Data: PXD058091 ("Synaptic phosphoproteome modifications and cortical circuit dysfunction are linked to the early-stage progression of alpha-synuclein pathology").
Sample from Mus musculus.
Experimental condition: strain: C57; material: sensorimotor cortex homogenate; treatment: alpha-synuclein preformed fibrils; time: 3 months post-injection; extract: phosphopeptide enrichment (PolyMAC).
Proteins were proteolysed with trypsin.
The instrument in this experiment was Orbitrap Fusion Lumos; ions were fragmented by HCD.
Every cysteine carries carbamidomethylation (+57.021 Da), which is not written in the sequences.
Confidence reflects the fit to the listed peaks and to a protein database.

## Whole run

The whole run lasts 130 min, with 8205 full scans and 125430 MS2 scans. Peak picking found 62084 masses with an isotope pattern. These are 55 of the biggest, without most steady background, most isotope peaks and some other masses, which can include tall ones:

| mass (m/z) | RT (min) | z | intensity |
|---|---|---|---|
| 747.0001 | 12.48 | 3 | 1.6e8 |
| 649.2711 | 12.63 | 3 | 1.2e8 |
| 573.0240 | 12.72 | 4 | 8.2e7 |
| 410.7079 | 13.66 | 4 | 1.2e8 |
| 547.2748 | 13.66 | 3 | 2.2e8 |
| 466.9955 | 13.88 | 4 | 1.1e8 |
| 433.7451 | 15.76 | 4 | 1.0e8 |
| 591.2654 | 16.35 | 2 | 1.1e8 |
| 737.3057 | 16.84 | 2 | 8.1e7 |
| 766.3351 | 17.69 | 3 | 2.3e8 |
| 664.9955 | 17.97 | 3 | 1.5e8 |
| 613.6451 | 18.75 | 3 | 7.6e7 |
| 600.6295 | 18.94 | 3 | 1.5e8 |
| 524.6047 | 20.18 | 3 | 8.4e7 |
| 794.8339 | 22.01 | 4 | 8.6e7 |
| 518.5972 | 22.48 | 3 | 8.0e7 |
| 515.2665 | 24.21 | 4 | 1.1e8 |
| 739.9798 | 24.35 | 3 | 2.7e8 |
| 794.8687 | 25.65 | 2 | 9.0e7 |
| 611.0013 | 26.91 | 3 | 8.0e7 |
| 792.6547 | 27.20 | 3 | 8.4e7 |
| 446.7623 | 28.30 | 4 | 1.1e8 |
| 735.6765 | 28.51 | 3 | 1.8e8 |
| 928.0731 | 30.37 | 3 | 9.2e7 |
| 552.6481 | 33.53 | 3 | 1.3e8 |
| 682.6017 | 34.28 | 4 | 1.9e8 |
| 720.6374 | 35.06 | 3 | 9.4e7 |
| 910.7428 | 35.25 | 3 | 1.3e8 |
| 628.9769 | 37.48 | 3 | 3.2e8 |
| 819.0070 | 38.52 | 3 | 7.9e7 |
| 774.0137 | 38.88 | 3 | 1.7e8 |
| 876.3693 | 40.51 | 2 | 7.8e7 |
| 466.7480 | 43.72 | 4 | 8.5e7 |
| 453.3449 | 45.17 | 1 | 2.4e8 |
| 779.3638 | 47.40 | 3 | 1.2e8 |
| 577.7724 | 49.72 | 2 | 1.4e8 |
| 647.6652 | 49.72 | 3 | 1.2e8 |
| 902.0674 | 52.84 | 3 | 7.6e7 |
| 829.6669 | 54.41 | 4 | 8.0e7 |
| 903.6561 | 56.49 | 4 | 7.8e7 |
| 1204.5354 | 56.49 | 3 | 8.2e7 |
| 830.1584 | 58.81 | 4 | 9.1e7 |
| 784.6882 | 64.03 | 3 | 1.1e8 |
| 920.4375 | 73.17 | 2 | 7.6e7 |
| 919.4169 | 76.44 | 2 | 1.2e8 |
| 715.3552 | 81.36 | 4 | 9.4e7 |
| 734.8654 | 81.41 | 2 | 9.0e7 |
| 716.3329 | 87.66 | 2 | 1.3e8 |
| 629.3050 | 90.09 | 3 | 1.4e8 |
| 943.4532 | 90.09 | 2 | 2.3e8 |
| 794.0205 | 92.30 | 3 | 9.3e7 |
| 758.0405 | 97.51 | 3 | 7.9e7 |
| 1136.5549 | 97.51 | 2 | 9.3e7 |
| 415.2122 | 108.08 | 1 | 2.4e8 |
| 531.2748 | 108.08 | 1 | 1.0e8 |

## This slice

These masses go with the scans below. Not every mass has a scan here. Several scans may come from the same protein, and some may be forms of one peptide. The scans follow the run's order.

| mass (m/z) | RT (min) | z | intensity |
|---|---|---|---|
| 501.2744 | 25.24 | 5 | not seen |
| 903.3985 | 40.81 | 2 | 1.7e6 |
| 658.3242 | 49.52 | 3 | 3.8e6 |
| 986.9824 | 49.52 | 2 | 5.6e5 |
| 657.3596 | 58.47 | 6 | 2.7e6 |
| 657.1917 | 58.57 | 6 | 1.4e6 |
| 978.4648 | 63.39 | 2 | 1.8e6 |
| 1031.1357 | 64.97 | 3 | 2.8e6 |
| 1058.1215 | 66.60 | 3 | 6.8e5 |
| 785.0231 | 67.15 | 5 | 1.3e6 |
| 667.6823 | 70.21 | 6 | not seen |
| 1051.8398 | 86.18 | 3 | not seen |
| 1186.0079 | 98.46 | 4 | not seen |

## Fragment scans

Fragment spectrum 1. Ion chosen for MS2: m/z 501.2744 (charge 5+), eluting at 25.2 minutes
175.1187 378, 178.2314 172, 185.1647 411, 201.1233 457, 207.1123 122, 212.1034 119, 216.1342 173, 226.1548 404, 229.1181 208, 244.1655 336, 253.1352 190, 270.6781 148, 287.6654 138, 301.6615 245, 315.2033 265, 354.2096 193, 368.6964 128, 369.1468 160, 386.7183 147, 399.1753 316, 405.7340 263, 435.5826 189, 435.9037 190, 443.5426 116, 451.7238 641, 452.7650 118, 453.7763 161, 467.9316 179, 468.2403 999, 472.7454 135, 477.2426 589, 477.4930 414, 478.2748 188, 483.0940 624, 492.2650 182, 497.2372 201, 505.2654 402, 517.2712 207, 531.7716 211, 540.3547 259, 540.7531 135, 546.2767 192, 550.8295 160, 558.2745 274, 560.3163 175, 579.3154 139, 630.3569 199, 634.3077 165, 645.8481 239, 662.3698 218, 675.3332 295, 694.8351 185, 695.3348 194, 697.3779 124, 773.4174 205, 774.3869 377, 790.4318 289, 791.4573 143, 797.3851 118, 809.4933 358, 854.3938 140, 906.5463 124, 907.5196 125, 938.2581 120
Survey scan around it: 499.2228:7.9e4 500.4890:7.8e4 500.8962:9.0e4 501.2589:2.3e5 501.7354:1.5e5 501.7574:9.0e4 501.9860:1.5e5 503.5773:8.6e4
Shortlist:
1) RAHGT[+79.9663]PPPVSPKPPPPPTAPKPAK (confidence 90%)
Source protein: Caskin-1 (Caskin1, Q6P9K8)
Marked peaks: 201.1233 -> y2-NH3, 253.1352 -> b5-H3PO4^2+, 270.6781 -> y5^2+, 301.6615 -> b6-H3PO4^2+, 315.2033 -> y3, 399.1753 -> b7^2+, 453.7763 -> y9^2+, 468.2403 -> b13^3+, 497.2372 -> b9^2+, 505.2654 -> b5-H3PO4, 540.3547 -> y5, 540.7531 -> b10^2+, 550.8295 -> y11^2+, 809.4933 -> y8, 906.5463 -> y9

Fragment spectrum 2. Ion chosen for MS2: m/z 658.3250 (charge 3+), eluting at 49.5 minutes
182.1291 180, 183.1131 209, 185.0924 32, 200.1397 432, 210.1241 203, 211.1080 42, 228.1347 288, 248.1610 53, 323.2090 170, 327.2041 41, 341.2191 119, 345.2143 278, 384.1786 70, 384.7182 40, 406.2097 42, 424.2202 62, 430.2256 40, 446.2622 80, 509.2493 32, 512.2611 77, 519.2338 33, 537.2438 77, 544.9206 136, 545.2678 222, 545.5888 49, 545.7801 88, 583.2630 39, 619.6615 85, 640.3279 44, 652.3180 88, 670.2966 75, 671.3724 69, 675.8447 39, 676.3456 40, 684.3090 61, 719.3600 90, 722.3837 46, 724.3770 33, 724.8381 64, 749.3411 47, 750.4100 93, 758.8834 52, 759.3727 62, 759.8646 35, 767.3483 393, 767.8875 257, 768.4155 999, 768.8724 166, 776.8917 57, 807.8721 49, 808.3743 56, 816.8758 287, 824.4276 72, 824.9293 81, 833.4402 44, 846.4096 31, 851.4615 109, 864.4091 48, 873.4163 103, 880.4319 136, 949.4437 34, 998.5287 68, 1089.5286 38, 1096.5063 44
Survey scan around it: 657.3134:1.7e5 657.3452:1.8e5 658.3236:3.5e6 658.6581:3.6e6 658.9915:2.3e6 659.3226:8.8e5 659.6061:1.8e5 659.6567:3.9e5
Shortlist:
1) QVLPSGASHFT[+79.9663]PPQTPTK (confidence 98%)
Source protein: Caskin-1 (Caskin1, Q6P9K8)
Marked peaks: 185.0924 -> int(PS), 200.1397 -> a2, 210.1241 -> b2-H2O, 211.1080 -> b2-NH3, 228.1347 -> b2, 248.1610 -> y2, 323.2090 -> b3-H2O, 327.2041 -> y3-H2O, 341.2191 -> b3, 345.2143 -> y3, 384.7182 -> y7^2+, 424.2202 -> int(PPQT), 430.2256 -> b9-H2O^2+, 446.2622 -> y4, 537.2438 -> int(PSGASH), 544.9206 -> y15^3+, 652.3180 -> p-H2O^3+, 671.3724 -> y6, 675.8447 -> y13-H3PO4^2+, 676.3456 -> y13-H3PO4^2+ iso1, 719.3600 -> y14-H3PO4^2+, 722.3837 -> b8-H2O, 724.8381 -> y13^2+, 750.4100 -> y7-H2O, 767.8875 -> y15-H3PO4^2+, 807.8721 -> y15-H2O^2+, 808.3743 -> y15-H2O^2+ iso1, 816.8758 -> y15^2+, 824.4276 -> y16-H3PO4^2+, 824.9293 -> y16-H3PO4^2+ iso1, 851.4615 -> y8-H3PO4, 864.4091 -> y16-H2O^2+, 873.4163 -> y16^2+, 949.4437 -> y8, 998.5287 -> y9-H3PO4, 1096.5063 -> y9

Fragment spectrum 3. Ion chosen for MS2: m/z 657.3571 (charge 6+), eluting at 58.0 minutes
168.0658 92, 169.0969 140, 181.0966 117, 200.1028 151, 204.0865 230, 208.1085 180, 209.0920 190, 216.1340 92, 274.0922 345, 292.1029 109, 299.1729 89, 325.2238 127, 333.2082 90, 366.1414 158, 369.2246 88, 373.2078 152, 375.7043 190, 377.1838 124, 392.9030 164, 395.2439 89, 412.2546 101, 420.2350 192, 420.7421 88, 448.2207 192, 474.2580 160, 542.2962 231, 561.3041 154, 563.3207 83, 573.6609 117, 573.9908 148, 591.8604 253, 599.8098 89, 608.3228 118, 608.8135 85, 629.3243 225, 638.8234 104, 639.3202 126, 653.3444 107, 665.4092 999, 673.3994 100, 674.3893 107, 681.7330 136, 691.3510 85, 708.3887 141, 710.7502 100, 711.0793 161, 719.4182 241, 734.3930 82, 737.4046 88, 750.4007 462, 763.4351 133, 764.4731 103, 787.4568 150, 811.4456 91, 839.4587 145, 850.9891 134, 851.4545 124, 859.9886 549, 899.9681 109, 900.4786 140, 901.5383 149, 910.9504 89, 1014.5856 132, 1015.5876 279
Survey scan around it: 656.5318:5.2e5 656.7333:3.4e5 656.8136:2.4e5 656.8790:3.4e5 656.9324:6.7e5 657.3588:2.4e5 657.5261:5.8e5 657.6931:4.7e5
Shortlist:
1) QPPAALIKPASS[+79.9663]PPSQSASPVKPPSPGTPALHVPAKPPR selected as M+1 (confidence 30%)
2) QPPAALIKPASSPPSQSAS[+79.9663]PVKPPSPGTPALHVPAKPPR selected as M+1 (confidence 20%)
3) QPPAALIKPASSPPSQSASPVKPPS[+79.9663]PGTPALHVPAKPPR selected as M+1 (confidence 20%)
4) QPPAALIKPAS[+79.9663]SPPSQSASPVKPPSPGTPALHVPAKPPR selected as M+1 (confidence 5%)
Source protein: Caskin-1 (Caskin1, Q6P9K8), if the peptide is right
Marked peaks for the leading candidate: 208.1085 -> b2-H2O, 209.0920 -> b2-NH3, 325.2238 -> int(PVK), 333.2082 -> y6^2+, 369.2246 -> y3, 377.1838 -> b4-NH3, 412.2546 -> int(SPVK), 448.2207 -> b5-NH3, 561.3041 -> b6-NH3, 573.6609 -> y17^3+, 573.9908 -> y17^3+ iso1, 591.8604 -> y11^2+, 665.4092 -> y6, 673.3994 -> b7-H2O, 674.3893 -> b7-NH3, 681.7330 -> y20^3+, 710.7502 -> y21^3+, 711.0793 -> y21^3+ iso1, 719.4182 -> y14^2+, 763.4351 -> y23^3+, 764.4731 -> y7, 850.9891 -> y17-H2O^2+, 859.9886 -> y17^2+, 901.5383 -> y8

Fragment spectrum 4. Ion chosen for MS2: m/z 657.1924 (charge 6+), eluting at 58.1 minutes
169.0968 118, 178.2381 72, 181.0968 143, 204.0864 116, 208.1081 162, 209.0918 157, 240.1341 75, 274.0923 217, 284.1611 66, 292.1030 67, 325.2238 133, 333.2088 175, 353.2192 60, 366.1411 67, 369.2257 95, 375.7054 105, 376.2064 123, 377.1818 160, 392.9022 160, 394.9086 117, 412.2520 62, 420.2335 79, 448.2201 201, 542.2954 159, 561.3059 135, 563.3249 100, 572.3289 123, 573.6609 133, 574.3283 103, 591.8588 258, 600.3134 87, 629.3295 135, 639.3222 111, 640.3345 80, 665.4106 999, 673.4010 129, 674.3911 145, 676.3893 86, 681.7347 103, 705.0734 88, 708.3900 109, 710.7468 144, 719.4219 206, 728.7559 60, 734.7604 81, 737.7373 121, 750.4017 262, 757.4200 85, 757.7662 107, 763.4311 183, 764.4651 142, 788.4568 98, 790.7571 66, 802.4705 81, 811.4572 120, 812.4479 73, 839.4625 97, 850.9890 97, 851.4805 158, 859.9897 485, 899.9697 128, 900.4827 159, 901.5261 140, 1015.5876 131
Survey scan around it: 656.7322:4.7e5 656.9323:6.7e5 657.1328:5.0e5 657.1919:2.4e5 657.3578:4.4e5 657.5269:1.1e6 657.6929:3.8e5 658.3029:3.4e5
Shortlist:
1) QPPAALIKPASS[+79.9663]PPSQSASPVKPPSPGTPALHVPAKPPR (confidence 60%)
2) QPPAALIKPAS[+79.9663]SPPSQSASPVKPPSPGTPALHVPAKPPR (confidence 15%)
3) QPPAALIKPASSPPSQSAS[+79.9663]PVKPPSPGTPALHVPAKPPR (confidence 10%)
Source protein: Caskin-1 (Caskin1, Q6P9K8)
Marked peaks for the leading candidate: 169.0968 -> int(PA), 208.1081 -> b2-H2O, 209.0918 -> b2-NH3, 240.1341 -> int(PAA), 284.1611 -> int(SPV), 325.2238 -> int(PVK), 333.2088 -> y6^2+, 353.2192 -> int(PAAL), 369.2257 -> y3, 377.1818 -> b4-NH3, 394.9086 -> y11^3+, 448.2201 -> b5-NH3, 561.3059 -> b6-NH3, 572.3289 -> b12-H3PO4^2+, 573.6609 -> y17^3+, 591.8588 -> y11^2+, 665.4106 -> y6, 673.4010 -> b7-H2O, 674.3911 -> b7-NH3, 681.7347 -> y20^3+, 710.7468 -> y21^3+, 719.4219 -> y14^2+, 763.4311 -> y23^3+, 811.4572 -> y16^2+, 850.9890 -> y17-H2O^2+, 851.4805 -> y17-NH3^2+, 859.9897 -> y17^2+, 901.5261 -> y8

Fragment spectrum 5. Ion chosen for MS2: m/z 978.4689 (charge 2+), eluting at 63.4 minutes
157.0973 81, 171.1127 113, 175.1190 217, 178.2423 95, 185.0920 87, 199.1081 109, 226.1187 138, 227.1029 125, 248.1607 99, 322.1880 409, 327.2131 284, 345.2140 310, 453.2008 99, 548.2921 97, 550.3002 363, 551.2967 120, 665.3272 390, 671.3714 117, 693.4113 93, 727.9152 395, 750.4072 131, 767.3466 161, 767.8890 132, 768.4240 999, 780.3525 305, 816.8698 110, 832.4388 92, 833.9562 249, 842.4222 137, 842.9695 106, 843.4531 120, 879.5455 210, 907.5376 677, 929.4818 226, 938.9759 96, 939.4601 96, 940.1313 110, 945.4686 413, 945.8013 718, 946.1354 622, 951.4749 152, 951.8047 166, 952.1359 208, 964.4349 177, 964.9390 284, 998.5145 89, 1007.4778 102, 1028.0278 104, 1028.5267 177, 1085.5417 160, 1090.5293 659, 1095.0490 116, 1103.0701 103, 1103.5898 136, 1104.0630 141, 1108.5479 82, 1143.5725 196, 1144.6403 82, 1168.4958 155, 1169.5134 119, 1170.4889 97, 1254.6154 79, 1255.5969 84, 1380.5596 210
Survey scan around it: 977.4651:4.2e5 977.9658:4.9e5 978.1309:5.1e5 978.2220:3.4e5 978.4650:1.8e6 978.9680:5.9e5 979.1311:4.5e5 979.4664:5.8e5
Compared with scan 2, the neutral mass is about 17.03 Da lighter. Recurring here: that scan's y2, y3, y6 and y15^2+.
Shortlist:
1) [-17.0265]-QVLPSGASHFT[+79.9663]PPQTPTK (confidence 85%)
Source protein: Caskin-1 (Caskin1, Q6P9K8)
Marked peaks: 248.1607 -> y2, 345.2140 -> y3, 671.3714 -> y6, 750.4072 -> y7-H2O, 767.8890 -> y15-H3PO4^2+, 768.4240 -> y7, 816.8698 -> y15^2+, 842.4222 -> b9-H2O, 929.4818 -> p-H3PO4^2+, 998.5145 -> y9-H3PO4, 1007.4778 -> b10, 1090.5293 -> b11-H3PO4, 1170.4889 -> b11-H2O

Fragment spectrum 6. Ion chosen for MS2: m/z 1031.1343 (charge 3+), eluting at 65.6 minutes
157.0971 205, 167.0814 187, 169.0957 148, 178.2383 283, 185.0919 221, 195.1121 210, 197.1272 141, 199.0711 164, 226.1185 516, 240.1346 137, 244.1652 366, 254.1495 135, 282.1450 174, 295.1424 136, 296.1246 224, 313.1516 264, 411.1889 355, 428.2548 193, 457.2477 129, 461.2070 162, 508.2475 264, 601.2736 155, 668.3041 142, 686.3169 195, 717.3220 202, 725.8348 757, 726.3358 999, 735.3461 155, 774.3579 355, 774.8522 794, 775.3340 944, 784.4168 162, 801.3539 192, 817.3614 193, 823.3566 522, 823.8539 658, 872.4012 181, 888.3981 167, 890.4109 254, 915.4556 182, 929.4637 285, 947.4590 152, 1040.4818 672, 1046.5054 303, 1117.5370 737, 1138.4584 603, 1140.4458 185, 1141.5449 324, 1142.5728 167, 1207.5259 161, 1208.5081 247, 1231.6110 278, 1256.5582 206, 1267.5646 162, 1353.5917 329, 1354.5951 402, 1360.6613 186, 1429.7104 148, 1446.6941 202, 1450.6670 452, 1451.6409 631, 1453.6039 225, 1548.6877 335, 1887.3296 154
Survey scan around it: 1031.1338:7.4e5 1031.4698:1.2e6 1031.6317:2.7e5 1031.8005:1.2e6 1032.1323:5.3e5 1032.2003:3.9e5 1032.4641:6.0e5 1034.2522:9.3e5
Shortlist:
1) KTPQSLEMMAIESPPPSEPAAAECQS[+79.9663]PK (confidence 99%)
Source protein: Caskin-1 (Caskin1, Q6P9K8)
Marked peaks: 157.0971 -> y3-H3PO4^2+, 240.1346 -> int(PAA), 244.1652 -> y2, 282.1450 -> int(SPP), 295.1424 -> int(PQS-H2O), 313.1516 -> int(PQS), 411.1889 -> int(ESPP), 461.2070 -> int(SLEM), 601.2736 -> y5-H3PO4, 686.3169 -> int(PQSLEM), 725.8348 -> y14-H3PO4^2+, 726.3358 -> y14-H3PO4^2+ iso1, 774.3579 -> y15-H3PO4^2+, 784.4168 -> b7, 801.3539 -> y7-H3PO4, 823.3566 -> y15^2+, 823.8539 -> y15^2+ iso1, 872.4012 -> y8-H3PO4, 915.4556 -> b8, 1040.4818 -> y10-H3PO4, 1046.5054 -> b9, 1117.5370 -> b10, 1138.4584 -> y10, 1256.5582 -> y12-H3PO4, 1446.6941 -> b13, 1450.6670 -> y14-H3PO4

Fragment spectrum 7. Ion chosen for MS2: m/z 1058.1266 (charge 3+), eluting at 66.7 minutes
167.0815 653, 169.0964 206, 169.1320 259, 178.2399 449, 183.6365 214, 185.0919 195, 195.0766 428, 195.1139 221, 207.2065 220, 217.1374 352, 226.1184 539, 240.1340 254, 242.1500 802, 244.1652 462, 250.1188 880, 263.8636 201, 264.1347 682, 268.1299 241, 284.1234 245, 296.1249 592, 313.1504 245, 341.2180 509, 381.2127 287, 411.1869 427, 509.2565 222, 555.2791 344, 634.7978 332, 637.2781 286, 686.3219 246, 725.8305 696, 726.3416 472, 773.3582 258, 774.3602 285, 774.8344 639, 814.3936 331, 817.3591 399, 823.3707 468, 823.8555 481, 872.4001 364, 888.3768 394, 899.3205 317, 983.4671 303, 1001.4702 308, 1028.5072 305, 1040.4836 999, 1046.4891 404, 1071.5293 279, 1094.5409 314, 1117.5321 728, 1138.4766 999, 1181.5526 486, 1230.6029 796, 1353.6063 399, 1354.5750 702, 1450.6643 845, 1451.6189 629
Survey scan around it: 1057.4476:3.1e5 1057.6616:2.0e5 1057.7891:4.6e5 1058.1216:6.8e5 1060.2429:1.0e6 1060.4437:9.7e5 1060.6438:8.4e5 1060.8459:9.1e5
Shortlist:
1) KTPQSLEMMAIES[+79.9663]PPPSEPAAAECQS[+79.9663]PK selected as M+1 (confidence 90%)
Source protein: Caskin-1 (Caskin1, Q6P9K8)
Marked peaks: 240.1340 -> int(PAA), 244.1652 -> y2, 313.1504 -> int(PQS), 411.1869 -> int(PPSE), 725.8305 -> y14-H3PO4^2+, 774.3602 -> y15-H3PO4^2+, 774.8344 -> y14^2+, 872.4001 -> y8-H3PO4, 899.3205 -> y7, 1028.5072 -> b9-H2O, 1040.4836 -> y10-H3PO4, 1046.4891 -> b9, 1117.5321 -> b10, 1138.4766 -> y10, 1230.6029 -> b11, 1353.6063 -> y13-H3PO4, 1450.6643 -> y14-H3PO4

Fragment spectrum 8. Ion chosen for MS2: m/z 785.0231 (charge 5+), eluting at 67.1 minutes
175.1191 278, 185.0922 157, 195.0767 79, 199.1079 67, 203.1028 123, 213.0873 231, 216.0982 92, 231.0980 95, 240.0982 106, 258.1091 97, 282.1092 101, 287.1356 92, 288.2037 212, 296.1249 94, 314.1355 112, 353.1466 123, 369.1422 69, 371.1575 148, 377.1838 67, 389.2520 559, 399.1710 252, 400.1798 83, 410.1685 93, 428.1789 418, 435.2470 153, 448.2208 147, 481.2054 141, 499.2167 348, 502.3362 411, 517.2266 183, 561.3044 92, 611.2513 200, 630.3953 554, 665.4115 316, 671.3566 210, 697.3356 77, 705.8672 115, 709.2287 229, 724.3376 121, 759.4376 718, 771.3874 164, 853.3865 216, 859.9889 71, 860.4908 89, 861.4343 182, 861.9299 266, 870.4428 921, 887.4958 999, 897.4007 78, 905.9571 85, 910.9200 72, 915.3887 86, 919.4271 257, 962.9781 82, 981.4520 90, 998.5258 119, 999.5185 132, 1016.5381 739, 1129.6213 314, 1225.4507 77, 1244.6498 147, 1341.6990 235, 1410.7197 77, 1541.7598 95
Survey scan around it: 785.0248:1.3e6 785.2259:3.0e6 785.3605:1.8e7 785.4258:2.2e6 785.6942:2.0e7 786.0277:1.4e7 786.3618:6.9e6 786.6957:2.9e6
Shortlist:
1) [-17.0265]-QPPAALIKPASS[+79.9663]PPSQSASPVKPPSPGTPALHVPAKPPR (confidence 35%)
2) [-17.0265]-QPPAALIKPASSPPSQSAS[+79.9663]PVKPPSPGTPALHVPAKPPR (confidence 10%)
3) [-17.0265]-QPPAALIKPAS[+79.9663]SPPSQSASPVKPPSPGTPALHVPAKPPR (confidence 10%)
Source protein: Caskin-1 (Caskin1, Q6P9K8), if the peptide is right
Marked peaks for the leading candidate: 175.1191 -> y1, 377.1838 -> b4, 448.2208 -> b5, 561.3044 -> b6, 665.4115 -> y6, 859.9889 -> y17^2+, 860.4908 -> y17^2+ iso1

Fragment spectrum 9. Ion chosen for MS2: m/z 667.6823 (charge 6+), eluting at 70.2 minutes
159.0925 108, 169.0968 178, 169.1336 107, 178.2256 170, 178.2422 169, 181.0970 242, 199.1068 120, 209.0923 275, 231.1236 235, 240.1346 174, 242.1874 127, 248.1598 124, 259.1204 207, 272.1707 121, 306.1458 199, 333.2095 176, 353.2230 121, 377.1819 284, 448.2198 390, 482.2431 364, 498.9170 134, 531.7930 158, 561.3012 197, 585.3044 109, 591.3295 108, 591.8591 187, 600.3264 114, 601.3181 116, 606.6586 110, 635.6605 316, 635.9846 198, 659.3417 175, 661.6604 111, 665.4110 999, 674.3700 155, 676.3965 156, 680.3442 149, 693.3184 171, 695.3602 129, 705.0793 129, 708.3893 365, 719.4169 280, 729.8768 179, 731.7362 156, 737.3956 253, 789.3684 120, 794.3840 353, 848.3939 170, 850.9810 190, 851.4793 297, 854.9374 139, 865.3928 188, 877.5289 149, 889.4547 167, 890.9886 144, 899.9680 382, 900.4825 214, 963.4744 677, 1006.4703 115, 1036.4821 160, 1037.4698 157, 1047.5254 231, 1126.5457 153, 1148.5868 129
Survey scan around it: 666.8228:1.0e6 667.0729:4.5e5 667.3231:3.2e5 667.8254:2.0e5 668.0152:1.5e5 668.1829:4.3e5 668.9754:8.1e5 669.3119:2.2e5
Shortlist:
1) [-17.0265]-QPPAALIKPASS[+79.9663]PPSQSASPVKPPS[+79.9663]PGTPALHVPAKPPR (confidence 45%)
2) [-17.0265]-QPPAALIKPAS[+79.9663]SPPSQSASPVKPPS[+79.9663]PGTPALHVPAKPPR (confidence 15%)
3) [-17.0265]-QPPAALIKPASSPPSQSAS[+79.9663]PVKPPS[+79.9663]PGTPALHVPAKPPR (confidence 15%)
4) [-17.0265]-QPPAALIKPASS[+79.9663]PPSQSASPVKPPSPGT[+79.9663]PALHVPAKPPR (confidence 5%)
Source protein: Caskin-1 (Caskin1, Q6P9K8), if the peptide is right
Marked peaks for the leading candidate: 181.0970 -> a2, 209.0923 -> b2, 240.1346 -> int(PAA), 272.1707 -> y2, 306.1458 -> b3, 333.2095 -> y6^2+, 377.1819 -> b4, 448.2198 -> b5, 561.3012 -> b6, 591.8591 -> y11^2+, 600.3264 -> y17^3+, 665.4110 -> y6, 708.3893 -> y20^3+, 719.4169 -> y14^2+, 737.3956 -> y21^3+, 850.9810 -> y17-H3PO4^2+, 851.4793 -> y17-H3PO4^2+ iso1, 899.9680 -> y17^2+

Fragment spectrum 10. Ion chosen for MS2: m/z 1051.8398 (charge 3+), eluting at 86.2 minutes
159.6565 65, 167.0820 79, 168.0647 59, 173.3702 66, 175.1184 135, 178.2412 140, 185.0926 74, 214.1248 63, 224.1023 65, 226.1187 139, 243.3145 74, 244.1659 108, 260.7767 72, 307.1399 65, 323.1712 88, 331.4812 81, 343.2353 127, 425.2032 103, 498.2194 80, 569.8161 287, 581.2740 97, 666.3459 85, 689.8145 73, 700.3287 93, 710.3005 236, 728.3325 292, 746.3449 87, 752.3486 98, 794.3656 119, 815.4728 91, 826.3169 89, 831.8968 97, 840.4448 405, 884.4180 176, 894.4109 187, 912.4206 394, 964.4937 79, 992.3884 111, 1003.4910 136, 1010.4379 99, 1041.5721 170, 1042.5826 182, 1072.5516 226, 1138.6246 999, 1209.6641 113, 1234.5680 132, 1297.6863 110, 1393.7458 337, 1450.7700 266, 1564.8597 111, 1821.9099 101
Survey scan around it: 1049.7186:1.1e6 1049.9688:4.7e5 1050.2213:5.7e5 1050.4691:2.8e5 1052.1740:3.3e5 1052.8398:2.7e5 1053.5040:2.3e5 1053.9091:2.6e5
Shortlist:
1) AGSRTGSEPS[+79.9663]PPQGGGSLGPSAPPEEIWVLR (confidence 30%)
2) AGS[+79.9663]RTGSEPSPPQGGGSLGPSAPPEEIWVLR (confidence 25%)
3) AGSRTGS[+79.9663]EPSPPQGGGSLGPSAPPEEIWVLR (confidence 20%)
4) AGSRT[+79.9663]GSEPSPPQGGGSLGPSAPPEEIWVLR (confidence 15%)
Source protein: Caskin-1 (Caskin1, Q6P9K8)
Marked peaks for the leading candidate: 167.0820 -> int(PS-H2O), 175.1184 -> y1, 185.0926 -> int(PS), 226.1187 -> int(PQ), 323.1712 -> int(PPQ), 569.8161 -> y9^2+, 728.3325 -> b8-H2O, 746.3449 -> b8, 815.4728 -> y6, 831.8968 -> b19-H3PO4^2+, 912.4206 -> b10-H3PO4, 992.3884 -> b10-H2O, 1041.5721 -> y8, 1042.5826 -> y8 iso1, 1072.5516 -> y21^2+, 1138.6246 -> y9, 1209.6641 -> y10, 1234.5680 -> b13-H3PO4, 1393.7458 -> y12, 1450.7700 -> y13

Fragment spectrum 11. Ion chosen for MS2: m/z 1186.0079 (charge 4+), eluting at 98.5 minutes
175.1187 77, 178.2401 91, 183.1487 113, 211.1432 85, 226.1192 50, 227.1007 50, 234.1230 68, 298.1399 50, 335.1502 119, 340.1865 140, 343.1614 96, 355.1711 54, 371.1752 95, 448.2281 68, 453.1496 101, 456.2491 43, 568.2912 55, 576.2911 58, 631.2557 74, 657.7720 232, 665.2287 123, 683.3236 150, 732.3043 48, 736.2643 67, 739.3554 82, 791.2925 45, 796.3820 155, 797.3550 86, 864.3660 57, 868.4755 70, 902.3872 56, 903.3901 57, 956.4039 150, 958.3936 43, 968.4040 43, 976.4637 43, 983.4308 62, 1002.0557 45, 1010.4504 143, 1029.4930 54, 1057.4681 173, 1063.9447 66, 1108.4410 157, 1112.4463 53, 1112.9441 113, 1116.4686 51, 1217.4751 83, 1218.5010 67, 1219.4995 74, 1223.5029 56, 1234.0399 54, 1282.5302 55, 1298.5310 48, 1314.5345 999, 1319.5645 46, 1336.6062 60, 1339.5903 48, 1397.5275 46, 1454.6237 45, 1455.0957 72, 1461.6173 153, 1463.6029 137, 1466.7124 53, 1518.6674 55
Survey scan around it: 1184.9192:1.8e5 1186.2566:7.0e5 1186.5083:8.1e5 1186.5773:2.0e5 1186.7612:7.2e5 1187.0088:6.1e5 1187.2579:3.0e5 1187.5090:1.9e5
Shortlist:
1) [+42.0106]-SRS[+79.9663]PDAKEDPVECPLCMEPLEIDDINFFPCTCGYQICR (confidence 75%)
2) [+42.0106]-S[+79.9663]RSPDAKEDPVECPLCMEPLEIDDINFFPCTCGYQICR (confidence 15%)
Source protein: CCR4-NOT transcription complex subunit 4 (Cnot4, Q8BT14)
Marked peaks for the leading candidate: 175.1187 -> y1, 183.1487 -> int(PL-CO), 211.1432 -> int(PL), 227.1007 -> int(EP), 335.1502 -> y2, 340.1865 -> int(EPL), 343.1614 -> int(DIN), 355.1711 -> b3-H3PO4, 371.1752 -> int(CPL), 448.2281 -> y3, 453.1496 -> b3, 576.2911 -> y4, 631.2557 -> int(PLCME), 657.7720 -> y10^2+, 665.2287 -> b5, 683.3236 -> int(PLEIDD), 736.2643 -> b6, 739.3554 -> y5, 796.3820 -> y6, 864.3660 -> b7, 902.3872 -> b15^2+, 956.4039 -> y7, 1010.4504 -> b9-H3PO4, 1057.4681 -> y8, 1108.4410 -> b9, 1112.4463 -> b18^2+, 1112.9441 -> b18^2+ iso1, 1217.4751 -> y9, 1314.5345 -> y10, 1461.6173 -> y11

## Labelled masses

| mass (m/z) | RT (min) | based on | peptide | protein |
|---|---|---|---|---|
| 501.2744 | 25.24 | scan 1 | RAHGT[+79.9663]PPPVSPKPPPPPTAPKPAK | Caskin1 |
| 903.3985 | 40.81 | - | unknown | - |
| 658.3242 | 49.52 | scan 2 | QVLPSGASHFT[+79.9663]PPQTPTK | Caskin1 |
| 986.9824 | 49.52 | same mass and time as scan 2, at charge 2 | QVLPSGASHFT[+79.9663]PPQTPTK | Caskin1 |
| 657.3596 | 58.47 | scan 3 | QPPAALIKPASS[+79.9663]PPSQSASPVKPPSPGTPALHVPAKPPR selected as M+1 (only a guess) | Caskin1, if the peptide is right |
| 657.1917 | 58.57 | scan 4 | QPPAALIKPASS[+79.9663]PPSQSASPVKPPSPGTPALHVPAKPPR (site uncertain) | Caskin1 |
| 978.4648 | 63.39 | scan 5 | [-17.0265]-QVLPSGASHFT[+79.9663]PPQTPTK | Caskin1 |
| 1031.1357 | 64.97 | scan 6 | KTPQSLEMMAIESPPPSEPAAAECQS[+79.9663]PK | Caskin1 |
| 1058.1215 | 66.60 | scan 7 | KTPQSLEMMAIES[+79.9663]PPPSEPAAAECQS[+79.9663]PK selected as M+1 | Caskin1 |
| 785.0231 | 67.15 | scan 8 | [-17.0265]-QPPAALIKPASS[+79.9663]PPSQSASPVKPPSPGTPALHVPAKPPR (only a guess) | Caskin1, if the peptide is right |
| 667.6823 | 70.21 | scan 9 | [-17.0265]-QPPAALIKPASS[+79.9663]PPSQSASPVKPPS[+79.9663]PGTPALHVPAKPPR (only a guess) | Caskin1, if the peptide is right |
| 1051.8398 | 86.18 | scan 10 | AGSRTGSEPS[+79.9663]PPQGGGSLGPSAPPEEIWVLR (site uncertain) | Caskin1 |
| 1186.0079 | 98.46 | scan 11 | [+42.0106]-SRS[+79.9663]PDAKEDPVECPLCMEPLEIDDINFFPCTCGYQICR (site uncertain) | Cnot4 |

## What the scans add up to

- Scans 1, 2, 4, 5, 6, 7 and 10: 5 peptides of Caskin-1 (Caskin1, Q6P9K8). These scans cover residues 349-379, 625-652, 769-786, 1264-1287 and 1308-1346 of its 1431 residues. Scans 3, 8 and 9 may belong here too.